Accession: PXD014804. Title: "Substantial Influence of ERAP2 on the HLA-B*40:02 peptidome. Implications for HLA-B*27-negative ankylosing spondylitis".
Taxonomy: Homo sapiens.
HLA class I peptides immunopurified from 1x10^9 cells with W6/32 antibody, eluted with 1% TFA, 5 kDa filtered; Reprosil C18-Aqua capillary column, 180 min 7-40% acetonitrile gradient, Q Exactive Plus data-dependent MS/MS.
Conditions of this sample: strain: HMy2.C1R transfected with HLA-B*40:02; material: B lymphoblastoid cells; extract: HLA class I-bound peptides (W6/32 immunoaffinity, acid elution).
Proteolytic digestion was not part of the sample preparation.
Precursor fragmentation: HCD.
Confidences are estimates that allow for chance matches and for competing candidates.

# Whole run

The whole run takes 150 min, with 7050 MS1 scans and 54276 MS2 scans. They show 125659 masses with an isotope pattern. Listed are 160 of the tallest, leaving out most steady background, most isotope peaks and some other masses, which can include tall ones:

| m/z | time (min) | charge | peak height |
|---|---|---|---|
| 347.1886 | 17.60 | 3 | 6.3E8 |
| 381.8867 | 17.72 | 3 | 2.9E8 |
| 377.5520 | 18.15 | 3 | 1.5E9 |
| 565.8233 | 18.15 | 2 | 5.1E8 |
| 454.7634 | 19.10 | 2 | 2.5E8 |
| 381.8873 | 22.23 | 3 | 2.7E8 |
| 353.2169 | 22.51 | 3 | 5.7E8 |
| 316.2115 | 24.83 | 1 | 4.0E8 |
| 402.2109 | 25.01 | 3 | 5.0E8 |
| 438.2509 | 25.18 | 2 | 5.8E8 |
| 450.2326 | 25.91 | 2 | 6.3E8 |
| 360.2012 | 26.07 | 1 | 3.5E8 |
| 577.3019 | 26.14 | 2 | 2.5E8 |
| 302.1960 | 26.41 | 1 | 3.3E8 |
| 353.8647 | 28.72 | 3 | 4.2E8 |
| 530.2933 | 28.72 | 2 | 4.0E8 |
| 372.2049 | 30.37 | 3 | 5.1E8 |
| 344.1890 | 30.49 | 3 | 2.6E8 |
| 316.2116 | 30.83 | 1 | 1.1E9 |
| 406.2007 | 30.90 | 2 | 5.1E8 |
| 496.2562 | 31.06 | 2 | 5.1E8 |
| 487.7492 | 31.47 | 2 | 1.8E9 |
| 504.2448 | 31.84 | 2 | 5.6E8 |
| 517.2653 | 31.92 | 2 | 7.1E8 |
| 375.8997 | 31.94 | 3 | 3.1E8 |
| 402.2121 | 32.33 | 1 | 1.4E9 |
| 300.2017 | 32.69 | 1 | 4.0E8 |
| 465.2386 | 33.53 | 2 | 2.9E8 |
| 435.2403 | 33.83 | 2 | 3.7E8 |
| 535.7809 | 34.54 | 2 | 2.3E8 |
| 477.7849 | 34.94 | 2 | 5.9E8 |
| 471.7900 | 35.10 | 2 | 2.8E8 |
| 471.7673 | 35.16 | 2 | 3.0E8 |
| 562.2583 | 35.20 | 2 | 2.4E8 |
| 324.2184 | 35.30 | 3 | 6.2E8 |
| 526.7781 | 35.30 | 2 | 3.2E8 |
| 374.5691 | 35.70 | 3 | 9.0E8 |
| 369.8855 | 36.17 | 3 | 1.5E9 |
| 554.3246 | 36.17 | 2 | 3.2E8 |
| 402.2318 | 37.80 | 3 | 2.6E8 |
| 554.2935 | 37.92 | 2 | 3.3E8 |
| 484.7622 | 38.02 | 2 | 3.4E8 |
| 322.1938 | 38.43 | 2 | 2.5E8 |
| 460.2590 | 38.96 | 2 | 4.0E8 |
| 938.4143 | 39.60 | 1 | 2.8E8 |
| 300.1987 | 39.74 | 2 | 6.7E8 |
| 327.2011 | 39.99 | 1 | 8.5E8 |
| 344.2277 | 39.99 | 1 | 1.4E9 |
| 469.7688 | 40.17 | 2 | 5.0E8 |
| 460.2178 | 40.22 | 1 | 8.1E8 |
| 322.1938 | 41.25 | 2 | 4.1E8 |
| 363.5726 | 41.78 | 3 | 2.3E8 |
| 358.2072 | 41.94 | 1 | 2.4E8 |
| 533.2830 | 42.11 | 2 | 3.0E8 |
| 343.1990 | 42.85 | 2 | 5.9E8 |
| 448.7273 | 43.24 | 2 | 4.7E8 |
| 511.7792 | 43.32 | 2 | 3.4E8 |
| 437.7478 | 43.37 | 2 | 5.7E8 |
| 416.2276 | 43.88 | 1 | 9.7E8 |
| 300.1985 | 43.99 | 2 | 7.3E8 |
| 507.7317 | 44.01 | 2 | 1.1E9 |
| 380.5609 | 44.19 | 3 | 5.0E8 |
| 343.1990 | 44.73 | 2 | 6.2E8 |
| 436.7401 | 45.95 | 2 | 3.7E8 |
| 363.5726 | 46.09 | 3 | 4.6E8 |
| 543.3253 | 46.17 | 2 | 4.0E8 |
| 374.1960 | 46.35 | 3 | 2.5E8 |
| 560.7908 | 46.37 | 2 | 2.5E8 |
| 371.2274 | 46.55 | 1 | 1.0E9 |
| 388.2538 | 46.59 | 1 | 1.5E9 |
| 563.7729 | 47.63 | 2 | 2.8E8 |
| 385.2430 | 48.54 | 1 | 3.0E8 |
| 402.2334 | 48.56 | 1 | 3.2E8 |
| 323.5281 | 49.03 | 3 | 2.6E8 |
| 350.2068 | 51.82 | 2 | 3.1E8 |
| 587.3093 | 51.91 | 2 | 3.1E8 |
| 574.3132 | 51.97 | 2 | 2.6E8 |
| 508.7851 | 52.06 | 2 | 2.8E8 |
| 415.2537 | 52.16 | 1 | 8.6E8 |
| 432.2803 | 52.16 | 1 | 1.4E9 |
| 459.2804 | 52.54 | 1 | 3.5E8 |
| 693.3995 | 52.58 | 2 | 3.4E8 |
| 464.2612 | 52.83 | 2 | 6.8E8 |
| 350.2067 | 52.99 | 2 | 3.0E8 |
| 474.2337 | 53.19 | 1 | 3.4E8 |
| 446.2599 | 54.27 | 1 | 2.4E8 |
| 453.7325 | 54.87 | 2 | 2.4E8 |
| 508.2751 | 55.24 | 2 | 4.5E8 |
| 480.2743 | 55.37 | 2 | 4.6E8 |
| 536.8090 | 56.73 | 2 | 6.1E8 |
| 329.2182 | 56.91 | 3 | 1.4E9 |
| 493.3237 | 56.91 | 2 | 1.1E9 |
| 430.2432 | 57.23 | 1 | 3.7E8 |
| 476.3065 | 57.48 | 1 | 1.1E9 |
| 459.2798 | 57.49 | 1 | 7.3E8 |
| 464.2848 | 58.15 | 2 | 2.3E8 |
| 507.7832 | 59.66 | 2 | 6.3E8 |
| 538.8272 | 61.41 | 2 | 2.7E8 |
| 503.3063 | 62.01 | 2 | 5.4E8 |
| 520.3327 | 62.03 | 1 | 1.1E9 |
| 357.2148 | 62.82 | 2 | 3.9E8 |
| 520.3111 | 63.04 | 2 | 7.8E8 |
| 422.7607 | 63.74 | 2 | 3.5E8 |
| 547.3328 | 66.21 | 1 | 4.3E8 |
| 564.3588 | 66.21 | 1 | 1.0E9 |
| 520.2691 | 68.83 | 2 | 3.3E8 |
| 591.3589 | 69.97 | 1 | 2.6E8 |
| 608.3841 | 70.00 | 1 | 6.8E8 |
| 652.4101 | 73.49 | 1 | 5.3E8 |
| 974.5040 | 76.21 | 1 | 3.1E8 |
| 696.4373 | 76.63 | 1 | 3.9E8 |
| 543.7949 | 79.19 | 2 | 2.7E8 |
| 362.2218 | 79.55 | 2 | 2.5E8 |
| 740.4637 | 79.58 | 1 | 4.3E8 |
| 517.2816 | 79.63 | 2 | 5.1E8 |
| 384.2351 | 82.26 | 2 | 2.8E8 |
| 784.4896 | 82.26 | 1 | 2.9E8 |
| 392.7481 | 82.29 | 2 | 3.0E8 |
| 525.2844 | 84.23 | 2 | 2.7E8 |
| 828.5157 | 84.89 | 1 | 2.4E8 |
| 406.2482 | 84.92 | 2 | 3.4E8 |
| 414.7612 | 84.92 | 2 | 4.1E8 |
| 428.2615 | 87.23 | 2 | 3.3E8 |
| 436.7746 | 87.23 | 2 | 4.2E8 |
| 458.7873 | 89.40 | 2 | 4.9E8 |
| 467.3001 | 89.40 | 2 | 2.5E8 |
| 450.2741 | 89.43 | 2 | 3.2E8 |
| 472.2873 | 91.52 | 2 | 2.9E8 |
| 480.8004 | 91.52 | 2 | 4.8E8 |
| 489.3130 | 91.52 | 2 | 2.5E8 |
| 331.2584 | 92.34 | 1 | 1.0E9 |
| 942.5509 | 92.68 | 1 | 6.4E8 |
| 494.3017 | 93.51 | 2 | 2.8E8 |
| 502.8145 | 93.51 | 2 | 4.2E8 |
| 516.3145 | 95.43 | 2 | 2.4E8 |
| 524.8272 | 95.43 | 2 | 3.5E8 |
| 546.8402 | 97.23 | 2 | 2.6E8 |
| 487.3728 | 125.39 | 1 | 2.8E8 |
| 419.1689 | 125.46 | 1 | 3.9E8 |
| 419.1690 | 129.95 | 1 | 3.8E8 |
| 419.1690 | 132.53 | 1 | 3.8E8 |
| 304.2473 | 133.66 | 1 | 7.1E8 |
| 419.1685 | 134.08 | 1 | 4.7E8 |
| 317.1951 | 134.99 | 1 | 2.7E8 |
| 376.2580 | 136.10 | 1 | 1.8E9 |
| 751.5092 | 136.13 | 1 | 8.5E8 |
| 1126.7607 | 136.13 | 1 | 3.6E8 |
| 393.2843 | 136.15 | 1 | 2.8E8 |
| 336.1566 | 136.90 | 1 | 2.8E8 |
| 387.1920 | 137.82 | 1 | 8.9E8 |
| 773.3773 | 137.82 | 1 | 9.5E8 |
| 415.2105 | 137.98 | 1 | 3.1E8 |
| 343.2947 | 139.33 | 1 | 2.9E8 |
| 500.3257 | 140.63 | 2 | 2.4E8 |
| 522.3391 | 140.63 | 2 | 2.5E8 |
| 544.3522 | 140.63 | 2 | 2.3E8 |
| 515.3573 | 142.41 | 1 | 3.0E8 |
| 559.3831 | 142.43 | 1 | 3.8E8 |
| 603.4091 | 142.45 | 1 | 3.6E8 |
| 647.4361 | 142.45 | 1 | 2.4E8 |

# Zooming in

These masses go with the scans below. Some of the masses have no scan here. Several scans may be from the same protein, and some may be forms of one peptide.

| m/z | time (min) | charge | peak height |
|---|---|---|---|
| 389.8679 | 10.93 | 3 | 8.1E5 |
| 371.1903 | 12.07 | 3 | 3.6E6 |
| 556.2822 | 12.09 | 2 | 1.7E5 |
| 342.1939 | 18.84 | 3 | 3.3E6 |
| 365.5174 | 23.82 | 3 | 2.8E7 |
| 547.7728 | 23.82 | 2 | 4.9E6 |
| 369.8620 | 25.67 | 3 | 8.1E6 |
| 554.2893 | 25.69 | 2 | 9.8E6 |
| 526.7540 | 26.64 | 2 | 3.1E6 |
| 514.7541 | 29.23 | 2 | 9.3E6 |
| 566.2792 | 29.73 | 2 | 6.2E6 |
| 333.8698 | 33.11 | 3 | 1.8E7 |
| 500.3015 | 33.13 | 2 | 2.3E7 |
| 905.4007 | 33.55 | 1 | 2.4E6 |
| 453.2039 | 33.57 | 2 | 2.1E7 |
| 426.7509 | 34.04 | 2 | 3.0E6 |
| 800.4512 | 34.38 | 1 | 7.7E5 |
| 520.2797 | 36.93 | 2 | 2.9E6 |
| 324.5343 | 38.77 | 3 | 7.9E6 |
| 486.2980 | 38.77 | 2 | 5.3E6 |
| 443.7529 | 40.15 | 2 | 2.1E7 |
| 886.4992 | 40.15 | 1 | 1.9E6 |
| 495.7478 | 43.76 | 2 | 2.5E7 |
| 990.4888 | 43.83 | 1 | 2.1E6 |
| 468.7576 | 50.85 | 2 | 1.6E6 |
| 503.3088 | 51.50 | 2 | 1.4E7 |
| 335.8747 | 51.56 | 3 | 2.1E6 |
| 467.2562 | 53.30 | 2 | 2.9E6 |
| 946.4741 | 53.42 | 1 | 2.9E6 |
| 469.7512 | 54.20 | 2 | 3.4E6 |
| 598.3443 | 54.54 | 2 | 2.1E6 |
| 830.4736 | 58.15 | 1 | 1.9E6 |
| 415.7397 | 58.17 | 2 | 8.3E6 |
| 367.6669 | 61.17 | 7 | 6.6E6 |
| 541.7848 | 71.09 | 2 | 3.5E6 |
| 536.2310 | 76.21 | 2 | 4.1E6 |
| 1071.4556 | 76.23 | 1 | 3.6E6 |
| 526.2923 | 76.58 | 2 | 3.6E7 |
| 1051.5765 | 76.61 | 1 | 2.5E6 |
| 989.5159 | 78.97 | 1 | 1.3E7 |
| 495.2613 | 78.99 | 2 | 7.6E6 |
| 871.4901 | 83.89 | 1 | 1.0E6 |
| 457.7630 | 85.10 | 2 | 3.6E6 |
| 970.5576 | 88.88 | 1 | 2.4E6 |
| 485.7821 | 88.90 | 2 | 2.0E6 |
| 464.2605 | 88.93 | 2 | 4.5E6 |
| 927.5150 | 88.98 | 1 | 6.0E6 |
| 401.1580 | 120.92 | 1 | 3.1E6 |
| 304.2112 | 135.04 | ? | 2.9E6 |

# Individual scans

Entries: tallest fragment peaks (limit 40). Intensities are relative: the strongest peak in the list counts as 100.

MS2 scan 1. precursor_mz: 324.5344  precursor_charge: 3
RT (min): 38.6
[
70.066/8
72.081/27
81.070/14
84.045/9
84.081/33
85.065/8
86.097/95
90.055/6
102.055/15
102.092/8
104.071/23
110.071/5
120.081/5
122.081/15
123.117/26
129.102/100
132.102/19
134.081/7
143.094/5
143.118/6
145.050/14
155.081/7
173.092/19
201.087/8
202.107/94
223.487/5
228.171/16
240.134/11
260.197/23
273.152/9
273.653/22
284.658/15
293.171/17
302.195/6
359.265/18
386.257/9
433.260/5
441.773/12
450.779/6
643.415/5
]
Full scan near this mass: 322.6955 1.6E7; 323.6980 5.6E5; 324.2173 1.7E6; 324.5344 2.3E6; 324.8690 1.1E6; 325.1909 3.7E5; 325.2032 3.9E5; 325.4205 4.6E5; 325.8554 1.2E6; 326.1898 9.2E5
Plausible peptides: {"AEKNGLVKI": "very strong"}
Fragment ions: 132.10 -> y1, 260.20 -> y2, 359.27 -> y3, 643.42 -> y6, 386.26 -> y7^2+, 450.78 -> y8^2+, 201.09 -> b2, 441.77 -> y8-18^2+, 173.09 -> a2, 72.08 -> immonium V, 84.05 -> immonium E-18, 84.08 -> immonium K-17, 86.10 -> immonium L/I, 102.06 -> immonium E

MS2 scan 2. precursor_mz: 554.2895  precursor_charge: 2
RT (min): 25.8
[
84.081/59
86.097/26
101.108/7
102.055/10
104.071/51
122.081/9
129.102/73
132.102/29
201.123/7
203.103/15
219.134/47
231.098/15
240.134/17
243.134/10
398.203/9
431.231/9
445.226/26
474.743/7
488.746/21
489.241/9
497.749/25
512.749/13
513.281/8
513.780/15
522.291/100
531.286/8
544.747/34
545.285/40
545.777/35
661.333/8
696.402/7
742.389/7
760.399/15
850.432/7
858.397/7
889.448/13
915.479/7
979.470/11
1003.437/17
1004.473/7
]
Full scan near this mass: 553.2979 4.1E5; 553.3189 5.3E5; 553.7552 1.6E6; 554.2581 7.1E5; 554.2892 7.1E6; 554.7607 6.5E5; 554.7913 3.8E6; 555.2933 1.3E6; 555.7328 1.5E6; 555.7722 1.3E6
Plausible peptides: {"KEQM[+15.9949]KVESL": "very strong"}
Fragment ions: 132.10 -> y1, 219.13 -> y2, 850.43 -> y7, 979.47 -> y8, 661.33 -> b5, 760.40 -> b6, 889.45 -> b7, 445.23 -> b7^2+, 488.75 -> b8^2+, 201.12 -> y2-18, 915.48 -> y8-64, 240.13 -> b2-18, 696.40 -> b6-64, 742.39 -> b6-18, 101.11 -> a1, 522.29 -> precursor-64^2+, 545.29 -> precursor-18^2+, 545.78 -> precursor-17^2+, 84.08 -> immonium K-17, 86.10 -> immonium L/I, 102.06 -> immonium E

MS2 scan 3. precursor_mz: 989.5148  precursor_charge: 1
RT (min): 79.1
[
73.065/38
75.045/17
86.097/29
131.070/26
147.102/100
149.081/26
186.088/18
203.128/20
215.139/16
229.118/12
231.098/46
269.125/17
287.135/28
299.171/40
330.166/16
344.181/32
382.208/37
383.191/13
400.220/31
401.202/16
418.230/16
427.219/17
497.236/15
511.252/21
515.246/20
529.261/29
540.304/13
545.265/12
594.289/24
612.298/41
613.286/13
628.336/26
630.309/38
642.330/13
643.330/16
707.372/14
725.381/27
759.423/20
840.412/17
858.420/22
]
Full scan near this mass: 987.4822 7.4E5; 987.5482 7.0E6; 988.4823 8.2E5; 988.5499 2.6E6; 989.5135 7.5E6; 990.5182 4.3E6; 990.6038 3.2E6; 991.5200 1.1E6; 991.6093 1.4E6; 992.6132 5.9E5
Plausible peptides: {"TEIGQTLDL": "very strong"}
Fragment ions: 759.42 -> y7, 231.10 -> b2, 344.18 -> b3, 401.20 -> b4, 529.26 -> b5, 630.31 -> b6, 858.42 -> b8, 229.12 -> y2-18, 628.34 -> y6-18, 383.19 -> b4-18, 511.25 -> b5-18, 612.30 -> b6-18, 613.29 -> b6-17, 725.38 -> b7-18, 840.41 -> b8-18, 269.13 -> internal-GQT-18, 287.14 -> internal-GQT, 299.17 -> internal-IGQ, 330.17 -> internal-TLD, 400.22 -> internal-IGQT, 86.10 -> immonium L/I

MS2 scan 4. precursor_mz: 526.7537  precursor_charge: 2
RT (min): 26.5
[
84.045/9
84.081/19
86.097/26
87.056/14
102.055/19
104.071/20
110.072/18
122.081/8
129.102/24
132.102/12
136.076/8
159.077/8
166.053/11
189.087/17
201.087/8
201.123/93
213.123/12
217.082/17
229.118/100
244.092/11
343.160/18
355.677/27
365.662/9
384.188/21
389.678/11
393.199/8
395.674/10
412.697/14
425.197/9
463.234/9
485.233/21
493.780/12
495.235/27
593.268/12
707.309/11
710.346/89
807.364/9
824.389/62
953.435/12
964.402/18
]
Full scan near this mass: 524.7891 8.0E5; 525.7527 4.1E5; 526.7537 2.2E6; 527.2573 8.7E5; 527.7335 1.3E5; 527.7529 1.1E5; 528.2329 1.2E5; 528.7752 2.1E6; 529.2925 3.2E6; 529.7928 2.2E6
Plausible peptides: {"VENPQTHEV": "very strong"}
Fragment ions: 384.19 -> y3, 485.23 -> y4, 710.35 -> y6, 355.68 -> y6^2+, 824.39 -> y7, 412.70 -> y7^2+, 953.44 -> y8, 229.12 -> b2, 343.16 -> b3, 807.36 -> y7-17, 201.12 -> a2, 244.09 -> internal-EN, 593.27 -> internal-PQTHE, 84.05 -> immonium E-18, 87.06 -> immonium N, 102.06 -> immonium E, 110.07 -> immonium H

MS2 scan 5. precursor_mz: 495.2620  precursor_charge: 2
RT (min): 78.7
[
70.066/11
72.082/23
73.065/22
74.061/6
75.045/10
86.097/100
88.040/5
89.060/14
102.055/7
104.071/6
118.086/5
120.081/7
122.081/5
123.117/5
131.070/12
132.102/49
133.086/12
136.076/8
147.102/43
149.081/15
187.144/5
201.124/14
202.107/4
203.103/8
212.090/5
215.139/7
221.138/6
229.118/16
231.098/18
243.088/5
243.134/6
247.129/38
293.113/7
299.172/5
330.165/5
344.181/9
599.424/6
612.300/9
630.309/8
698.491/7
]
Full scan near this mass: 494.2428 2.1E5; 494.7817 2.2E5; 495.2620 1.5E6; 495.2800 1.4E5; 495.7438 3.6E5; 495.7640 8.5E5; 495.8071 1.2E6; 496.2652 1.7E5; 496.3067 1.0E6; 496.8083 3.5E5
The same neutral mass as scan 3, at another charge and at about the same time. Shared peaks include that scan's b2, b3 and b6.
Plausible peptides: {"TEIGQTLDL": "very strong"}
Fragment ions: 132.10 -> y1, 247.13 -> y2, 231.10 -> b2, 344.18 -> b3, 630.31 -> b6, 229.12 -> y2-18, 612.30 -> b6-18, 74.06 -> a1, 203.10 -> a2, 187.14 -> internal-TL-28, 215.14 -> internal-TL, 243.13 -> internal-EI, 299.17 -> internal-IGQ, 330.17 -> internal-TLD, 86.10 -> immonium L/I, 88.04 -> immonium D, 102.06 -> immonium E

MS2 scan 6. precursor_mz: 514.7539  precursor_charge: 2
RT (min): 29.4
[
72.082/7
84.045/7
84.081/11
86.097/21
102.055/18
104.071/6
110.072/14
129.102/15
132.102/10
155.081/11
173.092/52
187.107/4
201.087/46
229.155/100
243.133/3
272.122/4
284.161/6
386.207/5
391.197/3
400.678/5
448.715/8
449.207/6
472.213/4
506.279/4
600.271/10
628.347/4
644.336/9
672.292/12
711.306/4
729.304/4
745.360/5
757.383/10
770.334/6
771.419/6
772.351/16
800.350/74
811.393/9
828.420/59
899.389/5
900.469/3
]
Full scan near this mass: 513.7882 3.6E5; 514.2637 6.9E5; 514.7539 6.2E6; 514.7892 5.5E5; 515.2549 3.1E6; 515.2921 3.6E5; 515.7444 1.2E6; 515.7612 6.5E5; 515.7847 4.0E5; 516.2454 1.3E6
Plausible peptides: {"AEAERDQPL": "very strong"}
Fragment ions: 132.10 -> y1, 229.16 -> y2, 628.35 -> y5, 757.38 -> y6, 828.42 -> y7, 201.09 -> b2, 272.12 -> b3, 672.29 -> b6, 800.35 -> b7, 400.68 -> b7^2+, 449.21 -> b8^2+, 811.39 -> y7-17, 173.09 -> a2, 472.21 -> internal-AERD, 84.05 -> immonium E-18, 86.10 -> immonium L/I, 102.06 -> immonium E

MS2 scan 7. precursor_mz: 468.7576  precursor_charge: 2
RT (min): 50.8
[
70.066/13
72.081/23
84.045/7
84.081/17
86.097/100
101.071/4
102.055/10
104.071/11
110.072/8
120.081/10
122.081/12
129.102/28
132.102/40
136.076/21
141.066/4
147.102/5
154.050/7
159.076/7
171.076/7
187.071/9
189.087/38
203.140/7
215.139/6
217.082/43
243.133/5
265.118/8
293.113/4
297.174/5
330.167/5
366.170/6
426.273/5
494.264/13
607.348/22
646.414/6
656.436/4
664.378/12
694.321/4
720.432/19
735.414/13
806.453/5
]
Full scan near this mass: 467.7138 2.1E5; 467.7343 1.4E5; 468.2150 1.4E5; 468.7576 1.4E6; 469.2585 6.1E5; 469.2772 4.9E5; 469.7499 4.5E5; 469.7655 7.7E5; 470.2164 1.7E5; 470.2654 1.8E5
Plausible peptides: {"SEILKSM[+15.9949]L": "very strong"}
Fragment ions: 132.10 -> y1, 366.17 -> y3, 494.26 -> y4, 607.35 -> y5, 720.43 -> y6, 217.08 -> b2, 330.17 -> b3, 215.14 -> y2-64, 656.44 -> y6-64, 189.09 -> a2, 243.13 -> internal-EI, 84.05 -> immonium E-18, 84.08 -> immonium K-17, 86.10 -> immonium L/I, 102.06 -> immonium E

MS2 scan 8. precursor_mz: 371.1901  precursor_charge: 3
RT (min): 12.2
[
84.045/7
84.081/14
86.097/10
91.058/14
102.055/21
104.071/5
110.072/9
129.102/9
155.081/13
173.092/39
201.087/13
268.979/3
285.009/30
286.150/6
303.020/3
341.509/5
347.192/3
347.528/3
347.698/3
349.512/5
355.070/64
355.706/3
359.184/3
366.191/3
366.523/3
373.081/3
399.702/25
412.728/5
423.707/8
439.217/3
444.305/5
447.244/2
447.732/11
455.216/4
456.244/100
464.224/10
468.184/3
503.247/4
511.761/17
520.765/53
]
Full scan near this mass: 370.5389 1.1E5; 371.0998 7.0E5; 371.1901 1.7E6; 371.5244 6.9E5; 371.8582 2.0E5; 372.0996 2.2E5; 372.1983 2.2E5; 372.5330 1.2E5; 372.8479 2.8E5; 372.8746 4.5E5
Plausible peptides: {"AESNHERRL": "very strong"}
Fragment ions: 444.31 -> y3, 355.71 -> y5^2+, 412.73 -> y6^2+, 456.24 -> y7^2+, 520.77 -> y8^2+, 201.09 -> b2, 347.19 -> y5-17^2+, 447.73 -> y7-17^2+, 511.76 -> y8-18^2+, 173.09 -> a2, 286.15 -> internal-ER, 468.18 -> internal-ESNH, 84.05 -> immonium E-18, 86.10 -> immonium L/I, 102.06 -> immonium E, 110.07 -> immonium H

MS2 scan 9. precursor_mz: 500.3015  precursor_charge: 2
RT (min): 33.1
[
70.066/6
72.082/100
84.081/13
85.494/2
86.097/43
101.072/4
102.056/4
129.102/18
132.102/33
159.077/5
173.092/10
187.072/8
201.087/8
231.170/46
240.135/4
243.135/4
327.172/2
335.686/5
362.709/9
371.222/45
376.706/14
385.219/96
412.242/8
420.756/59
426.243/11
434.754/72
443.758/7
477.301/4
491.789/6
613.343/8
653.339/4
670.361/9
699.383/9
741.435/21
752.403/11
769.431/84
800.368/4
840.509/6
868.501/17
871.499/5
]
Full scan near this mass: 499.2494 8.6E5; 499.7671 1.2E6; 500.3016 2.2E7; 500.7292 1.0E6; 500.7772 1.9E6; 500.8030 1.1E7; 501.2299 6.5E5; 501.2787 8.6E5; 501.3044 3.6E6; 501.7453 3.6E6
Plausible peptides: {"KERAQGVVL": "very strong"}
Fragment ions: 132.10 -> y1, 231.17 -> y2, 871.50 -> y8, 613.34 -> b5, 670.36 -> b6, 335.69 -> b6^2+, 769.43 -> b7, 385.22 -> b7^2+, 868.50 -> b8, 434.75 -> b8^2+, 240.14 -> b2-18, 653.34 -> b6-17, 327.17 -> b6-17^2+, 752.40 -> b7-17, 376.71 -> b7-17^2+, 426.24 -> b8-17^2+, 741.44 -> a7, 840.51 -> a8, 491.79 -> precursor-17^2+, 72.08 -> immonium V, 84.08 -> immonium K-17, 86.10 -> immonium L/I, 101.07 -> immonium Q, 102.06 -> immonium E

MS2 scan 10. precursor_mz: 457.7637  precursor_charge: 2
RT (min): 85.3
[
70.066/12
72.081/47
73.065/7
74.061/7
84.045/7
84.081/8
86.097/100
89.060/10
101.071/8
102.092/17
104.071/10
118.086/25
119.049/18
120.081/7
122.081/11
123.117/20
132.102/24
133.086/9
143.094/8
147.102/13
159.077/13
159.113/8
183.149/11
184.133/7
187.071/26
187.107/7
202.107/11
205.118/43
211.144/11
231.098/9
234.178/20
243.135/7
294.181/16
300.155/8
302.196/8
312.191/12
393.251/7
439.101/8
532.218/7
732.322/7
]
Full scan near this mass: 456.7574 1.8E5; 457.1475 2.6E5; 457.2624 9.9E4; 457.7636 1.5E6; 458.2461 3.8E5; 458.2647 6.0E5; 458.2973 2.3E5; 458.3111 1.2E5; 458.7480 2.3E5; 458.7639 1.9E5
Plausible peptides: {"GELPITVSV": "very strong"}
Fragment ions: 118.09 -> y1, 205.12 -> y2, 187.07 -> b2, 300.16 -> b3, 187.11 -> y2-18, 159.08 -> a2, 183.15 -> internal-LP-28, 211.14 -> internal-LP, 243.14 -> internal-EL, 294.18 -> internal-PIT-18, 312.19 -> internal-PIT, 70.07 -> immonium P, 72.08 -> immonium V, 74.06 -> immonium T, 84.05 -> immonium E-18, 86.10 -> immonium L/I

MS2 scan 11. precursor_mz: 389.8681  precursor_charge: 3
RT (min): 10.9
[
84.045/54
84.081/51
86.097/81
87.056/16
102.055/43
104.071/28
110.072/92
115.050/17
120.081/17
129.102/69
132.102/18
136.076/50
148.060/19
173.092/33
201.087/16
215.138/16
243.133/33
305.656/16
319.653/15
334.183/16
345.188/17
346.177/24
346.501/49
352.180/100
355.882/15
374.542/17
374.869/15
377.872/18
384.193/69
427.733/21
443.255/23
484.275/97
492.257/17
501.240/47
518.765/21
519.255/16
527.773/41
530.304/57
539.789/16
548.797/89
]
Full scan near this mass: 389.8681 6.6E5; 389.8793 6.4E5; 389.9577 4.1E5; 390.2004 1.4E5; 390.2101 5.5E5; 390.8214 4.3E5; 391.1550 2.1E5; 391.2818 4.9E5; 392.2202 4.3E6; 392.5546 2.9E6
Plausible peptides: {"RESQHNRQL": "strong"}
Fragment ions: 132.10 -> y1, 530.30 -> y4, 334.18 -> y5^2+, 501.24 -> b4, 319.65 -> b5^2+, 243.13 -> y2-17, 345.19 -> a3, 384.19 -> precursor-17^3+, 84.05 -> immonium E-18, 86.10 -> immonium L/I, 87.06 -> immonium N, 102.06 -> immonium E, 110.07 -> immonium H

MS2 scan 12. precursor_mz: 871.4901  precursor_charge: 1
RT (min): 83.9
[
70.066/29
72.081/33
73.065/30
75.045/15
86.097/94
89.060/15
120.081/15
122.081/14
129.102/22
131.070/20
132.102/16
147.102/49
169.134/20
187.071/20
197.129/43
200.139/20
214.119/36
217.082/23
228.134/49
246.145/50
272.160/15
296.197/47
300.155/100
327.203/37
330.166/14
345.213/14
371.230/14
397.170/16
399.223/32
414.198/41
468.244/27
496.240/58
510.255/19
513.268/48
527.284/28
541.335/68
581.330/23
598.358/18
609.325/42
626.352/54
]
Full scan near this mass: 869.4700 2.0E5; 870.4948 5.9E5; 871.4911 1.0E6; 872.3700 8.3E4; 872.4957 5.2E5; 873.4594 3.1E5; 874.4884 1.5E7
Plausible peptides: {"GEIVNINL": "very strong"}
Fragment ions: 132.10 -> y1, 246.15 -> y2, 187.07 -> b2, 300.16 -> b3, 399.22 -> b4, 513.27 -> b5, 626.35 -> b6, 228.13 -> y2-18, 496.24 -> b5-17, 609.33 -> b6-17, 272.16 -> a3, 371.23 -> a4, 598.36 -> a6, 214.12 -> internal-VN, 327.20 -> internal-IVN, 72.08 -> immonium V, 86.10 -> immonium L/I

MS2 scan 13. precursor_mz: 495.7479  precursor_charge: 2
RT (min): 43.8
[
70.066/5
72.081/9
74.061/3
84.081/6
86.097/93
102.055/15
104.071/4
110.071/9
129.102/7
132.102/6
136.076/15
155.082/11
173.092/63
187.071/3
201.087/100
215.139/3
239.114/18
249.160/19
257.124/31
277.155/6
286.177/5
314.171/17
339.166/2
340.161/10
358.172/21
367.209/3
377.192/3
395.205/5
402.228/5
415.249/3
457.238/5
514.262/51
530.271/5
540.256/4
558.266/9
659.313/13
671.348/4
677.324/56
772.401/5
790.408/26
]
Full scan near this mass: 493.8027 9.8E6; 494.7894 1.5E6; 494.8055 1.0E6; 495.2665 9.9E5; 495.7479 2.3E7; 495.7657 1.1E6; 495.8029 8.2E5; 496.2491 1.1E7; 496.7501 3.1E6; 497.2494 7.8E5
Plausible peptides: {"AEIYGVTHT": "very strong"}
Fragment ions: 257.12 -> y2, 358.17 -> y3, 457.24 -> y4, 514.26 -> y5, 677.32 -> y6, 339.17 -> y6^2+, 790.41 -> y7, 201.09 -> b2, 314.17 -> b3, 102.06 -> y1-18, 239.11 -> y2-18, 340.16 -> y3-18, 659.31 -> y6-18, 772.40 -> y7-18, 173.09 -> a2, 286.18 -> a3, 249.16 -> internal-IY-28, 277.16 -> internal-IY, 395.21 -> internal-GVTH, 72.08 -> immonium V, 74.06 -> immonium T, 86.10 -> immonium L/I, 110.07 -> immonium H, 136.08 -> immonium Y

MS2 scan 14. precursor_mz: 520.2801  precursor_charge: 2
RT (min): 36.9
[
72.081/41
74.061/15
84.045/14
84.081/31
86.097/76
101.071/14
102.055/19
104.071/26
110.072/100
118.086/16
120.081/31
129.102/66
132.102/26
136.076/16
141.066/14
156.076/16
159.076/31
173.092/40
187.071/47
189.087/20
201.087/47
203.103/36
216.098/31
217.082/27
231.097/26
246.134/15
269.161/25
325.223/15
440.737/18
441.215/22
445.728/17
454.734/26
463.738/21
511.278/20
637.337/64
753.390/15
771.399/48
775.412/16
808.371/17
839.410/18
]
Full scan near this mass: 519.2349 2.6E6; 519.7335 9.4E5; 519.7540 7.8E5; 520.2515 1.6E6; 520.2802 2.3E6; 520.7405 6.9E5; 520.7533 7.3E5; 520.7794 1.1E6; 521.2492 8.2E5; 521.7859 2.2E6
Plausible peptides: {"RELPSTSHL": "strong"}
Fragment ions: 132.10 -> y1, 269.16 -> y2, 771.40 -> b7, 454.73 -> b8^2+, 753.39 -> b7-18, 445.73 -> b8-18^2+, 511.28 -> precursor-18^2+, 74.06 -> immonium T, 84.05 -> immonium E-18, 86.10 -> immonium L/I, 102.06 -> immonium E, 110.07 -> immonium H

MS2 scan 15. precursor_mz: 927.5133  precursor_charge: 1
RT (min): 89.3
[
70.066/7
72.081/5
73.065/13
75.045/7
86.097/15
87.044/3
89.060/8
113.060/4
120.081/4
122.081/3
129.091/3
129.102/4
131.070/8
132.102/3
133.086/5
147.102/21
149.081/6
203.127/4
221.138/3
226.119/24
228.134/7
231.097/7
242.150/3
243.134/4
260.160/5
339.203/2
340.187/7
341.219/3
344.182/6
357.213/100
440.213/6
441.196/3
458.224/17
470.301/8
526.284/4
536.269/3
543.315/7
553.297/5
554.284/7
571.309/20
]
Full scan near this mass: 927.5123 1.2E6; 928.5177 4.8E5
Plausible peptides: {"TELNLPQL": "very strong"}
Fragment ions: 132.10 -> y1, 260.16 -> y2, 357.21 -> y3, 470.30 -> y4, 231.10 -> b2, 344.18 -> b3, 458.22 -> b4, 571.31 -> b5, 242.15 -> y2-18, 339.20 -> y3-18, 440.21 -> b4-18, 441.20 -> b4-17, 553.30 -> b5-18, 554.28 -> b5-17, 543.32 -> a5, 226.12 -> internal-PQ, 228.13 -> internal-LN, 243.13 -> internal-EL, 341.22 -> internal-LNL, 70.07 -> immonium P, 86.10 -> immonium L/I

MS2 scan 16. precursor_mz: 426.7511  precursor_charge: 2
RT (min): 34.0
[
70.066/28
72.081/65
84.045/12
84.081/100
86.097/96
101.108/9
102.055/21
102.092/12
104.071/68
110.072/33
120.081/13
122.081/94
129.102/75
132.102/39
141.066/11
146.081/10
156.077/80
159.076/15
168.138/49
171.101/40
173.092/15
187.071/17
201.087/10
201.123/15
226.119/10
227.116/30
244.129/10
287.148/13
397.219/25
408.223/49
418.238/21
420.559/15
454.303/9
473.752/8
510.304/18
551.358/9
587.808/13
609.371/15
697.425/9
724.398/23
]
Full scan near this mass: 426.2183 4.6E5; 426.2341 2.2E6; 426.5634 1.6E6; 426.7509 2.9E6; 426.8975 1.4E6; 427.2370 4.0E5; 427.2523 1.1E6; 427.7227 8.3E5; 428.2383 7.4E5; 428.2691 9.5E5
Plausible peptides: {"KDVIGIAH": "very strong"}
Fragment ions: 156.08 -> y1, 227.12 -> y2, 397.22 -> y4, 510.30 -> y5, 609.37 -> y6, 724.40 -> y7, 244.13 -> b2, 697.43 -> b7, 226.12 -> b2-18, 101.11 -> a1, 418.24 -> precursor-17^2+, 72.08 -> immonium V, 84.08 -> immonium K-17, 86.10 -> immonium L/I, 110.07 -> immonium H

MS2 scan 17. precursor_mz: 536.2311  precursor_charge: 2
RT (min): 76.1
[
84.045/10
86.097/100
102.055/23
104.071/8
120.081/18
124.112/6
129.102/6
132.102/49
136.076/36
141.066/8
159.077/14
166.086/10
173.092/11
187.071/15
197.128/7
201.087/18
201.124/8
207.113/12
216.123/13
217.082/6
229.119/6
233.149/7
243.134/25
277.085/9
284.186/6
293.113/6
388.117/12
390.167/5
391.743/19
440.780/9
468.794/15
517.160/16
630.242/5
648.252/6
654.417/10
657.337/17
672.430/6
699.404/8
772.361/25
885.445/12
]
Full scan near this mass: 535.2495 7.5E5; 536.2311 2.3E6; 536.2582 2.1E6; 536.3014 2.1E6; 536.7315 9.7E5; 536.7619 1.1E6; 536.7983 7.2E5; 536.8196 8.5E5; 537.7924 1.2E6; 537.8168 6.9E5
Plausible peptides: {"EEM[+15.9949]ELYEL": "strong"}
Fragment ions: 132.10 -> y1, 648.25 -> b5, 243.13 -> y2-18, 388.12 -> b3-18, 517.16 -> b4-18, 630.24 -> b5-18, 102.06 -> a1, 277.09 -> internal-EM[+15.9949], 293.11 -> internal-YE, 390.17 -> internal-M[+15.9949]EL, 84.05 -> immonium E-18, 86.10 -> immonium L/I, 136.08 -> immonium Y

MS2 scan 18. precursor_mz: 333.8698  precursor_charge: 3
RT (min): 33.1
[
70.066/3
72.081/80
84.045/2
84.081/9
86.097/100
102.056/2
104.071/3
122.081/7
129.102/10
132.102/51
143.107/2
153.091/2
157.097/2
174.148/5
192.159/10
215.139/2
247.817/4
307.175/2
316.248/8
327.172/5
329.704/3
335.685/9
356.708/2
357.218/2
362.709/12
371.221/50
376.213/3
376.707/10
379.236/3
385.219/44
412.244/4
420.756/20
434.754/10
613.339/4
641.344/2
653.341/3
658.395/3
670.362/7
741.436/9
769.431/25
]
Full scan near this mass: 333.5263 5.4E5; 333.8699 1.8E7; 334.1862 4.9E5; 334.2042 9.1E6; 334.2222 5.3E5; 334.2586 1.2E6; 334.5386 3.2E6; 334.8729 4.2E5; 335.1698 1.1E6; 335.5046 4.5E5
Same neutral mass as scan 9, in a different charge state and at about the same time. Recurring here: that scan's b5, b6, b6^2+, b7, b7^2+, b8^2+ and y1.
Plausible peptides: {"KERAQGVVL": "strong"}
Fragment ions: 132.10 -> y1, 613.34 -> b5, 307.18 -> b5^2+, 670.36 -> b6, 335.69 -> b6^2+, 769.43 -> b7, 385.22 -> b7^2+, 434.75 -> b8^2+, 653.34 -> b6-17, 327.17 -> b6-17^2+, 376.21 -> b7-18^2+, 376.71 -> b7-17^2+, 741.44 -> a7, 129.10 -> internal-GV-28, 157.10 -> internal-GV, 72.08 -> immonium V, 84.05 -> immonium E-18, 84.08 -> immonium K-17, 86.10 -> immonium L/I, 102.06 -> immonium E

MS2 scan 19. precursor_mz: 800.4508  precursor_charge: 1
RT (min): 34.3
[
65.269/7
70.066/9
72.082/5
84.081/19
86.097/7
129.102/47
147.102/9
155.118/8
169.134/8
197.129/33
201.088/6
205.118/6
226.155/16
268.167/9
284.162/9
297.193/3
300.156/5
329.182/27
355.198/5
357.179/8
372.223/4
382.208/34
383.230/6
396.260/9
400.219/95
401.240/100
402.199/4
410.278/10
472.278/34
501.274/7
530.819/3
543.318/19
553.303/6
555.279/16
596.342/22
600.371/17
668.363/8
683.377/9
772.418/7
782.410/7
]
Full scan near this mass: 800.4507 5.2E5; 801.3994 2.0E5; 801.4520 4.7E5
Plausible peptides: {"AEKAPVSV": "very strong"}
Fragment ions: 205.12 -> y2, 401.24 -> y4, 472.28 -> y5, 600.37 -> y6, 201.09 -> b2, 329.18 -> b3, 400.22 -> b4, 596.34 -> b6, 683.38 -> b7, 383.23 -> y4-18, 382.21 -> b4-18, 372.22 -> a4, 169.13 -> internal-PV-28, 197.13 -> internal-PV, 268.17 -> internal-APV, 284.16 -> internal-PVS, 297.19 -> internal-KAP, 355.20 -> internal-APVS, 396.26 -> internal-KAPV, 70.07 -> immonium P, 72.08 -> immonium V, 84.08 -> immonium K-17

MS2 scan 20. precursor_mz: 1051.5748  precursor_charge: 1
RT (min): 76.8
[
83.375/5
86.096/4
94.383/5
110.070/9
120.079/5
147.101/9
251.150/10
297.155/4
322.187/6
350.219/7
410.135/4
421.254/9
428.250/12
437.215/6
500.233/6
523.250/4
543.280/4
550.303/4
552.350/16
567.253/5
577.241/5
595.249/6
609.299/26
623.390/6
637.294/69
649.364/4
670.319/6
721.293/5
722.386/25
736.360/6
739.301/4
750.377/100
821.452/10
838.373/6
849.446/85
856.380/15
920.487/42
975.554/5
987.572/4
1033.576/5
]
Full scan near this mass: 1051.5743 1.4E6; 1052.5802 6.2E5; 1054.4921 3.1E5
Plausible peptides: {"AEIDAHLVAL": "very strong"}
Fragment ions: 552.35 -> y5, 623.39 -> y6, 500.23 -> b5, 637.29 -> b6, 750.38 -> b7, 849.45 -> b8, 920.49 -> b9, 609.30 -> a6, 722.39 -> a7, 821.45 -> a8, 1033.58 -> precursor-18, 251.15 -> internal-HL, 322.19 -> internal-AHL, 350.22 -> internal-HLV, 421.25 -> internal-AHLV, 437.22 -> internal-IDAH, 86.10 -> immonium L/I, 110.07 -> immonium H

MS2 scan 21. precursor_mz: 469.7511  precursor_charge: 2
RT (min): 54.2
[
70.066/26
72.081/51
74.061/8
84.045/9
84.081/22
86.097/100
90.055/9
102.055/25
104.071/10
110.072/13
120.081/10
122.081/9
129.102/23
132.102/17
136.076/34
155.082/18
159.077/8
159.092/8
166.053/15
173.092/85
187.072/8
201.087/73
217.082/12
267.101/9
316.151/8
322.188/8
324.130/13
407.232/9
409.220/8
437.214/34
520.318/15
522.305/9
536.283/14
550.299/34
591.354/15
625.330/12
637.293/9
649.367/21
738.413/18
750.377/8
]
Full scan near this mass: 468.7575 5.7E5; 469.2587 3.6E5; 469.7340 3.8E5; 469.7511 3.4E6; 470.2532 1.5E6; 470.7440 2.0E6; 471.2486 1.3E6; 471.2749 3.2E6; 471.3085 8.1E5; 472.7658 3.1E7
Plausible peptides: {"AEIDAHLVA": "very strong"}
Fragment ions: 90.06 -> y1, 625.33 -> y6, 738.41 -> y7, 201.09 -> b2, 637.29 -> b6, 750.38 -> b7, 173.09 -> a2, 159.08 -> internal-DA-28, 187.07 -> internal-DA, 322.19 -> internal-AHL, 324.13 -> internal-DAH, 437.21 -> internal-IDAH, 72.08 -> immonium V, 84.05 -> immonium E-18, 86.10 -> immonium L/I, 102.06 -> immonium E, 110.07 -> immonium H

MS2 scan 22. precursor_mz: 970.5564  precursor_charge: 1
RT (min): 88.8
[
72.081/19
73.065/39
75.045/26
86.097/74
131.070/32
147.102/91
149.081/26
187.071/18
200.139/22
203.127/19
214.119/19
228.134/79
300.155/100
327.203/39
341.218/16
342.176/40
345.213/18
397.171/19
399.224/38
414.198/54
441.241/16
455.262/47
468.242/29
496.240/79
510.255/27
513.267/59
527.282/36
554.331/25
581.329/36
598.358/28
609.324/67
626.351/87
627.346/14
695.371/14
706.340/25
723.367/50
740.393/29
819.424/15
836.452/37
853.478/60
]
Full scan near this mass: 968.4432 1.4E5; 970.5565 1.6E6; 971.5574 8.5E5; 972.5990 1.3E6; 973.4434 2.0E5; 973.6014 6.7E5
Compared with scan 12, this peptide measures about 99.07 Da heavier. Shared peaks include scan 12's b2, b3, b4, b5 and b6. Shifted by that mass: that scan's y2 to 345.21 (y3 here).
Plausible peptides: {"GEIVNINLV": "very strong"}
Fragment ions: 345.21 -> y3, 187.07 -> b2, 300.16 -> b3, 399.22 -> b4, 513.27 -> b5, 626.35 -> b6, 740.39 -> b7, 853.48 -> b8, 327.20 -> y3-18, 496.24 -> b5-17, 609.32 -> b6-17, 723.37 -> b7-17, 836.45 -> b8-17, 598.36 -> a6, 200.14 -> internal-NI-28, 214.12 -> internal-VN, 228.13 -> internal-NI, 341.22 -> internal-INL, 342.18 -> internal-NIN, 455.26 -> internal-NINL, 72.08 -> immonium V, 86.10 -> immonium L/I

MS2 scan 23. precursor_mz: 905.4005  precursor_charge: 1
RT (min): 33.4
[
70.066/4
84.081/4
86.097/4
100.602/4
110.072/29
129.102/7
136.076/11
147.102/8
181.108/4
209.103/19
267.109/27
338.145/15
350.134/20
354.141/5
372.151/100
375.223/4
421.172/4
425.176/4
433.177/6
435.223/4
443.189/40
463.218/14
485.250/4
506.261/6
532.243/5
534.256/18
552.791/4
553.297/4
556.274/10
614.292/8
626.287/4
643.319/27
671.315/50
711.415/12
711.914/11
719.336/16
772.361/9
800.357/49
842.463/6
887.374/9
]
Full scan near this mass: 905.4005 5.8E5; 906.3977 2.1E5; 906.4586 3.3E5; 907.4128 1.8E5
Plausible peptides: {"ADYLAHES": "very strong"}
Fragment ions: 372.15 -> y3, 443.19 -> y4, 556.27 -> y5, 719.34 -> y6, 350.13 -> b3, 463.22 -> b4, 534.26 -> b5, 671.32 -> b6, 800.36 -> b7, 354.14 -> y3-18, 425.18 -> y4-18, 435.22 -> a4, 506.26 -> a5, 643.32 -> a6, 772.36 -> a7, 181.11 -> internal-AH-28, 209.10 -> internal-AH, 267.11 -> internal-HE, 338.15 -> internal-AHE, 485.25 -> internal-YLAH, 86.10 -> immonium L/I, 110.07 -> immonium H, 136.08 -> immonium Y

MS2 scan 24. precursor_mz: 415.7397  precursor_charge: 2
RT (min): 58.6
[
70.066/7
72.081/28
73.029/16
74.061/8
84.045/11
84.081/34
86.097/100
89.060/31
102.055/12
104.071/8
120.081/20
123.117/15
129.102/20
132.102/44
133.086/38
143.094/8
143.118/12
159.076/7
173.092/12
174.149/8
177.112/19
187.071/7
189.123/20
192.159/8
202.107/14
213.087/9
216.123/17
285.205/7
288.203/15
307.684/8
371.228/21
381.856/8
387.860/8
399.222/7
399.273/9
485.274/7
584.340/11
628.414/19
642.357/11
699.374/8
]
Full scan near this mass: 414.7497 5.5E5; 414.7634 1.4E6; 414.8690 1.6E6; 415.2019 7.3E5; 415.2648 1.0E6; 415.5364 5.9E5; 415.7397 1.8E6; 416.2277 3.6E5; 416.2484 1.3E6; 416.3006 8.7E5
Plausible peptides: {"SDLRAVGL": "strong"}
Fragment ions: 132.10 -> y1, 189.12 -> y2, 628.41 -> y6, 642.36 -> b6, 699.37 -> b7, 72.08 -> immonium V, 86.10 -> immonium L/I

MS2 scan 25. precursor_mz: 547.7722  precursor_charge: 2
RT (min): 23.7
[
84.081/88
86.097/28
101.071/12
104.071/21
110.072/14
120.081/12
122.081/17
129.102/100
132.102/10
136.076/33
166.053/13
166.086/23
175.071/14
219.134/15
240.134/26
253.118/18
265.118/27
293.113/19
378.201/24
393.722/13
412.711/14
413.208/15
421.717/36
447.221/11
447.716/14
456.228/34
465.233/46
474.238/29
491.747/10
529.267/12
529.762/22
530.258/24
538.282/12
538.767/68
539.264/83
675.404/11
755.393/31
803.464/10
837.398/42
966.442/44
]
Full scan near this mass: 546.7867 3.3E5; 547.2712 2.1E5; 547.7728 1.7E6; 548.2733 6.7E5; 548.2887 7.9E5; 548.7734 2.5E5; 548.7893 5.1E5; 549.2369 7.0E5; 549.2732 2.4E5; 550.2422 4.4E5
Plausible peptides: {"KEFRGHSSF": "very strong"}
Fragment ions: 166.09 -> y1, 253.12 -> y2, 837.40 -> y7, 966.44 -> y8, 755.39 -> b6, 378.20 -> b6^2+, 421.72 -> b7^2+, 465.23 -> b8^2+, 240.13 -> b2-18, 412.71 -> b7-18^2+, 413.21 -> b7-17^2+, 456.23 -> b8-18^2+, 538.77 -> precursor-18^2+, 539.26 -> precursor-17^2+, 175.07 -> internal-SS, 84.08 -> immonium K-17, 110.07 -> immonium H, 120.08 -> immonium F

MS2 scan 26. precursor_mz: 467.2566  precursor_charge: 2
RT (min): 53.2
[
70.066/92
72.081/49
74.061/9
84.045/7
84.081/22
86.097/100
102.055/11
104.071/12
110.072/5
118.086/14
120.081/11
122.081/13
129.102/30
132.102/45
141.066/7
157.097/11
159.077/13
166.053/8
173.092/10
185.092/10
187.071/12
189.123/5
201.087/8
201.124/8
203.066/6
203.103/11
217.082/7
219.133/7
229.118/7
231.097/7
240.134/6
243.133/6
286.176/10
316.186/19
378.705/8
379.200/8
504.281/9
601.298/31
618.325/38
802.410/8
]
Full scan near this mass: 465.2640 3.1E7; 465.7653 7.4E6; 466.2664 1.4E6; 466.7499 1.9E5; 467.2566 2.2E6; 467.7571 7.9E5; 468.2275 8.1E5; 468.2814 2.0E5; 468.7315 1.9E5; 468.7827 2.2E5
Plausible peptides: {"KEFVNPSL": "very strong"}
Fragment ions: 132.10 -> y1, 219.13 -> y2, 316.19 -> y3, 504.28 -> b4, 618.33 -> b5, 802.41 -> b7, 201.12 -> y2-18, 240.13 -> b2-18, 601.30 -> b5-17, 157.10 -> internal-PS-28, 185.09 -> internal-PS, 70.07 -> immonium P, 72.08 -> immonium V, 84.05 -> immonium E-18, 84.08 -> immonium K-17, 86.10 -> immonium L/I, 102.06 -> immonium E, 120.08 -> immonium F

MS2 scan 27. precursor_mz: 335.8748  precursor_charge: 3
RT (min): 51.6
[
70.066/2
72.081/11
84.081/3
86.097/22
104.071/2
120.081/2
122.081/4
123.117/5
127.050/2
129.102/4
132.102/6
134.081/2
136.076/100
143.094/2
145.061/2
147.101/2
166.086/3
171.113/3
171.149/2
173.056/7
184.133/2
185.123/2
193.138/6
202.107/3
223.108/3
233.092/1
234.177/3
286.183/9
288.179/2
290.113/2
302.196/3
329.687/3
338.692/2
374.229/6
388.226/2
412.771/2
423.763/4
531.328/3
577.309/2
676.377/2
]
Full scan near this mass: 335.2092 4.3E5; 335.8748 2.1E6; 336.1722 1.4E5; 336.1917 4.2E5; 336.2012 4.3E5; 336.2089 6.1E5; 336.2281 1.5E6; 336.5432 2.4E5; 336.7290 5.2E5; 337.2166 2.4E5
Plausible peptides: {"REYKVVVL": "strong"}
Fragment ions: 132.10 -> y1, 577.31 -> b4, 676.38 -> b5, 338.69 -> b5^2+, 388.23 -> b6^2+, 329.69 -> b5-18^2+, 72.08 -> immonium V, 84.08 -> immonium K-17, 86.10 -> immonium L/I, 136.08 -> immonium Y

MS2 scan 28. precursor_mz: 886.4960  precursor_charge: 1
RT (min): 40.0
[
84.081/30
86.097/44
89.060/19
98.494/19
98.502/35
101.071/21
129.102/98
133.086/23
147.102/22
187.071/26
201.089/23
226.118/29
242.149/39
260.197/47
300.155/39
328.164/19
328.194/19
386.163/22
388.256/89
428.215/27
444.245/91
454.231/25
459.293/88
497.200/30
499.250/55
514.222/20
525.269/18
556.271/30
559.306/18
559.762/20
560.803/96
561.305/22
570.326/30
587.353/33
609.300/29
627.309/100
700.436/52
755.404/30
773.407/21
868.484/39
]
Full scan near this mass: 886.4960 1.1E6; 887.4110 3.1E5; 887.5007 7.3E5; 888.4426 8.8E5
Plausible peptides: {"GEIQAGAKL": "very strong"}
Fragment ions: 260.20 -> y2, 388.26 -> y4, 459.29 -> y5, 587.35 -> y6, 700.44 -> y7, 187.07 -> b2, 300.16 -> b3, 428.22 -> b4, 499.25 -> b5, 556.27 -> b6, 627.31 -> b7, 755.40 -> b8, 570.33 -> y6-17, 609.30 -> b7-18, 868.48 -> precursor-18, 242.15 -> internal-IQ, 328.16 -> internal-QAGA, 84.08 -> immonium K-17, 86.10 -> immonium L/I, 101.07 -> immonium Q

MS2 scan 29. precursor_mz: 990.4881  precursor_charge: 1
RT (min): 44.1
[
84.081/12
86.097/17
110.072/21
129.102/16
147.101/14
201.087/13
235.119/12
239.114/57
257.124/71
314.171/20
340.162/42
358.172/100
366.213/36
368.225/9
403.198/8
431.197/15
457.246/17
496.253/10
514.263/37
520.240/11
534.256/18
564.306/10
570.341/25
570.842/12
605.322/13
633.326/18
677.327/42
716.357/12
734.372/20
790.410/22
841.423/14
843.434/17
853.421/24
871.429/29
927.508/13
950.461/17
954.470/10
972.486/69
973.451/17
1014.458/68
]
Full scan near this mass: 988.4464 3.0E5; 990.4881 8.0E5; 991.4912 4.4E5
Same neutral mass as scan 13, in a different charge state and at about the same time. Recurring here: scan 13's b2, b3, y2, y3, y5, y6 and y7.
Plausible peptides: {"AEIYGVTHT": "very strong"}
Fragment ions: 257.12 -> y2, 358.17 -> y3, 514.26 -> y5, 677.33 -> y6, 790.41 -> y7, 201.09 -> b2, 314.17 -> b3, 534.26 -> b5, 633.33 -> b6, 734.37 -> b7, 871.43 -> b8, 239.11 -> y2-18, 340.16 -> y3-18, 496.25 -> y5-18, 716.36 -> b7-18, 853.42 -> b8-18, 843.43 -> a8, 972.49 -> precursor-18, 86.10 -> immonium L/I, 110.07 -> immonium H

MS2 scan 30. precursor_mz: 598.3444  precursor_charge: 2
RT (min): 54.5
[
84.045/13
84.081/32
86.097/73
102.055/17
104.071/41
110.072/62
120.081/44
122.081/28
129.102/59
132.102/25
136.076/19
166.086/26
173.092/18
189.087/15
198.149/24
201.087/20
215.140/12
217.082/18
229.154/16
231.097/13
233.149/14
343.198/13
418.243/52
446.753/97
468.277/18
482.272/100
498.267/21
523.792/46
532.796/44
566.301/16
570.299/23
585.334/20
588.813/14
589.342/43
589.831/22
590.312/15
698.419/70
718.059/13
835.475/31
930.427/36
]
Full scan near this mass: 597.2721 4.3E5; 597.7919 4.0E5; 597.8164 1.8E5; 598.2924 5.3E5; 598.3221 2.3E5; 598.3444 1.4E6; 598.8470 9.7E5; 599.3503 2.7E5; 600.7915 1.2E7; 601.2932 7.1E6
Plausible peptides: {"RESIVLHGATL": "very strong"}
Fragment ions: 132.10 -> y1, 233.15 -> y2, 498.27 -> y5, 585.33 -> b5, 698.42 -> b6, 835.48 -> b7, 418.24 -> b7^2+, 446.75 -> b8^2+, 482.27 -> b9^2+, 532.80 -> b10^2+, 215.14 -> y2-18, 343.20 -> y4-18, 523.79 -> b10-18^2+, 589.34 -> precursor-18^2+, 589.83 -> precursor-17^2+, 173.09 -> internal-AT, 189.09 -> internal-ES-28, 217.08 -> internal-ES, 84.05 -> immonium E-18, 86.10 -> immonium L/I, 102.06 -> immonium E, 110.07 -> immonium H

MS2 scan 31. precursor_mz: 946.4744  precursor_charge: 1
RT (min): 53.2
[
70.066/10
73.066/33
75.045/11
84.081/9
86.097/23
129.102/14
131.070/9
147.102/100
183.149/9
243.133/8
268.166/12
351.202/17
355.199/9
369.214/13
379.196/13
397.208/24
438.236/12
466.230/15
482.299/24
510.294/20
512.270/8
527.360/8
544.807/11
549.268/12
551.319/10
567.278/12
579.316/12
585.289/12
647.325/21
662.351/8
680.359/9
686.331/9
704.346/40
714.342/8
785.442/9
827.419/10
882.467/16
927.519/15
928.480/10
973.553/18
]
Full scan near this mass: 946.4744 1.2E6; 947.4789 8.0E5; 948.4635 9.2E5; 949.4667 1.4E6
Plausible peptides: {"IEGPLSTET": "very strong"}
Fragment ions: 647.33 -> y6, 704.35 -> y7, 243.13 -> b2, 397.21 -> b4, 510.29 -> b5, 827.42 -> b8, 686.33 -> y7-18, 379.20 -> b4-18, 579.32 -> b6-18, 680.36 -> b7-18, 369.21 -> a4, 482.30 -> a5, 268.17 -> internal-GPL, 355.20 -> internal-GPLS, 70.07 -> immonium P, 86.10 -> immonium L/I

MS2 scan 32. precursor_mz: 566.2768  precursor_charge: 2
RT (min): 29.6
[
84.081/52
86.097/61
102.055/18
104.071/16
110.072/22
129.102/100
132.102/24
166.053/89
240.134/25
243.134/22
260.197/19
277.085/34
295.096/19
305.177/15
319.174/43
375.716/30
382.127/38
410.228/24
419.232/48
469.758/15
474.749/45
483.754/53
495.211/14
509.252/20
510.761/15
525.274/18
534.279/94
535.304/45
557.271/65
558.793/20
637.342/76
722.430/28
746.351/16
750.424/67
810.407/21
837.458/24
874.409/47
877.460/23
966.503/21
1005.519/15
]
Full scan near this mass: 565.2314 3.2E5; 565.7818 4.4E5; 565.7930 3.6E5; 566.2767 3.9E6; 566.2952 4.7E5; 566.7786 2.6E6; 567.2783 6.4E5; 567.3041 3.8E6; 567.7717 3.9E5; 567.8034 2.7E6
Plausible peptides: {"RELTHLSEM[+15.9949]": "very strong"}
Fragment ions: 166.05 -> y1, 295.10 -> y2, 382.13 -> y3, 495.21 -> y4, 637.34 -> b5, 319.17 -> b5^2+, 750.42 -> b6, 375.72 -> b6^2+, 837.46 -> b7, 419.23 -> b7^2+, 966.50 -> b8, 483.75 -> b8^2+, 277.09 -> y2-18, 410.23 -> b7-18^2+, 474.75 -> b8-18^2+, 722.43 -> a6, 534.28 -> precursor-64^2+, 557.27 -> precursor-18^2+, 243.13 -> internal-EL, 86.10 -> immonium L/I, 102.06 -> immonium E, 110.07 -> immonium H

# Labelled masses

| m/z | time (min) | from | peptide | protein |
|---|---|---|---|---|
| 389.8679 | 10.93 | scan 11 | RESQHNRQL | SFI1 |
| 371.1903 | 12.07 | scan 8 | AESNHERRL | DMXL1 |
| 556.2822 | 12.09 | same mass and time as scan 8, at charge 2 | AESNHERRL | DMXL1 |
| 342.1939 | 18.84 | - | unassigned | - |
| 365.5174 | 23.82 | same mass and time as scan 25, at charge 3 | KEFRGHSSF | SMU1 |
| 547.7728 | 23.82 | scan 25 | KEFRGHSSF | SMU1 |
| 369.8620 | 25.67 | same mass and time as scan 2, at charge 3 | KEQM[+15.9949]KVESL | TACC1 |
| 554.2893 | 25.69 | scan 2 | KEQM[+15.9949]KVESL | TACC1 |
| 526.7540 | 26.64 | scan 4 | VENPQTHEV | GMPPA |
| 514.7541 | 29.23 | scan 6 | AEAERDQPL | XAB2 |
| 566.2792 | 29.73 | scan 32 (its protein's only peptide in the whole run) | RELTHLSEM[+15.9949] | PDE4D (or a close relative) (rests on one peptide) |
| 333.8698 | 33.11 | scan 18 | KERAQGVVL | ARPC5L |
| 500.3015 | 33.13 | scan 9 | KERAQGVVL | ARPC5L |
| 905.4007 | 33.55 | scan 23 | ADYLAHES | COPE |
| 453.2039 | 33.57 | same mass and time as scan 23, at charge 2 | ADYLAHES | COPE |
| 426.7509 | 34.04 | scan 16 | KDVIGIAH | SMU1 |
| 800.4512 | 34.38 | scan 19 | AEKAPVSV | TACC1 |
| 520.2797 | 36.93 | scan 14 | RELPSTSHL | SFI1 |
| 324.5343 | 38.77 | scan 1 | AEKNGLVKI | SLC3A2 |
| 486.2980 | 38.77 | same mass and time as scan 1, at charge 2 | AEKNGLVKI | SLC3A2 |
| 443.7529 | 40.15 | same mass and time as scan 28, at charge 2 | GEIQAGAKL | DYNC1I2 |
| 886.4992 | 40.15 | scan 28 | GEIQAGAKL | DYNC1I2 |
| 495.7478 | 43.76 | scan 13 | AEIYGVTHT | XAB2 |
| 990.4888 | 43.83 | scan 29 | AEIYGVTHT | XAB2 |
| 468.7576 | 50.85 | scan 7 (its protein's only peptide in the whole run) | SEILKSM[+15.9949]L | ACAP2 (rests on one peptide) |
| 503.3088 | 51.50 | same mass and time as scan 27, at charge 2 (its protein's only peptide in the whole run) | REYKVVVL | RAP2A (or a close relative) (rests on one peptide) |
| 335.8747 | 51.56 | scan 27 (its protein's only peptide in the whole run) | REYKVVVL | RAP2A (or a close relative) (rests on one peptide) |
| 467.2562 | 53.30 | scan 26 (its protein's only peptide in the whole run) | KEFVNPSL | BRCA1 (rests on one peptide) |
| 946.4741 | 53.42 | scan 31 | IEGPLSTET | PSMB4 |
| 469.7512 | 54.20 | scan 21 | AEIDAHLVA | PSMA6 |
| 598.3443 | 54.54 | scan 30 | RESIVLHGATL | GMPPA |
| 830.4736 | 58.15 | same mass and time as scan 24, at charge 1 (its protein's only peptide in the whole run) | SDLRAVGL | HECW2 (rests on one peptide) |
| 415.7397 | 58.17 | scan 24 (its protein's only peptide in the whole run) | SDLRAVGL | HECW2 (rests on one peptide) |
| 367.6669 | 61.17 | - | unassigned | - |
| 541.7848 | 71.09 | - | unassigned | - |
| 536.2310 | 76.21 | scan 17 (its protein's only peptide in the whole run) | EEM[+15.9949]ELYEL | MZT2A (or a close relative) (rests on one peptide) |
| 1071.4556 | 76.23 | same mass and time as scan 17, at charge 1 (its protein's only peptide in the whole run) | EEM[+15.9949]ELYEL | MZT2A (or a close relative) (rests on one peptide) |
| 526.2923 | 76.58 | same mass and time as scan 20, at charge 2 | AEIDAHLVAL | PSMA6 |
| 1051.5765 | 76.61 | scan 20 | AEIDAHLVAL | PSMA6 |
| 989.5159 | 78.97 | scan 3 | TEIGQTLDL | FDPS |
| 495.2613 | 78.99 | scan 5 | TEIGQTLDL | FDPS |
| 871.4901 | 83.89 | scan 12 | GEIVNINL | RBMX2 |
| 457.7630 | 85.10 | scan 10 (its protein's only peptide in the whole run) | GELPITVSV | WDR19 (rests on one peptide) |
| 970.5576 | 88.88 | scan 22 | GEIVNINLV | RBMX2 |
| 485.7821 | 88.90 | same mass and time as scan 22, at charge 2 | GEIVNINLV | RBMX2 |
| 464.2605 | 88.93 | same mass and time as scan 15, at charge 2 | TELNLPQL | PFDN5 |
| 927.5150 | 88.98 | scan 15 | TELNLPQL | PFDN5 |
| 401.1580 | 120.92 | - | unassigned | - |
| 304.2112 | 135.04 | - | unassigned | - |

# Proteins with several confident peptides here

- Scans 2 and 19: 2 peptides of Transforming acidic coiled-coil-containing protein 1 (TACC1, O75410). These scans cover residues 578-585 and 768-776 of its 805 residues.
- Scans 4 and 30: 2 peptides of Mannose-1-phosphate guanylyltransferase regulatory subunit alpha (GMPPA, Q96IJ6). These scans cover residues 156-164 and 320-330 of its 420 residues.
- Scans 6, 13 and 29: 2 peptides of Pre-mRNA-splicing factor SYF1 (XAB2, Q9HCS7). These scans cover residues 640-648 and 781-789 of its 855 residues.
- Scans 11 and 14: 2 peptides of Protein SFI1 homolog (SFI1, A8K8P3). These scans cover residues 60-68 and 675-683 of its 1242 residues.
- Scans 12 and 22: 2 peptides of RNA-binding motif protein, X-linked 2 (RBMX2, Q9Y388). These scans cover residues 60-68 of its 322 residues.
- Scans 16 and 25: 2 peptides of WD40 repeat-containing protein SMU1 (SMU1, Q2TAY7). These scans cover residues 343-351 and 485-492 of its 513 residues.
- Scans 20 and 21: 2 peptides of Proteasome subunit alpha type-6 (PSMA6, P60900). These scans cover residues 233-242 of its 246 residues.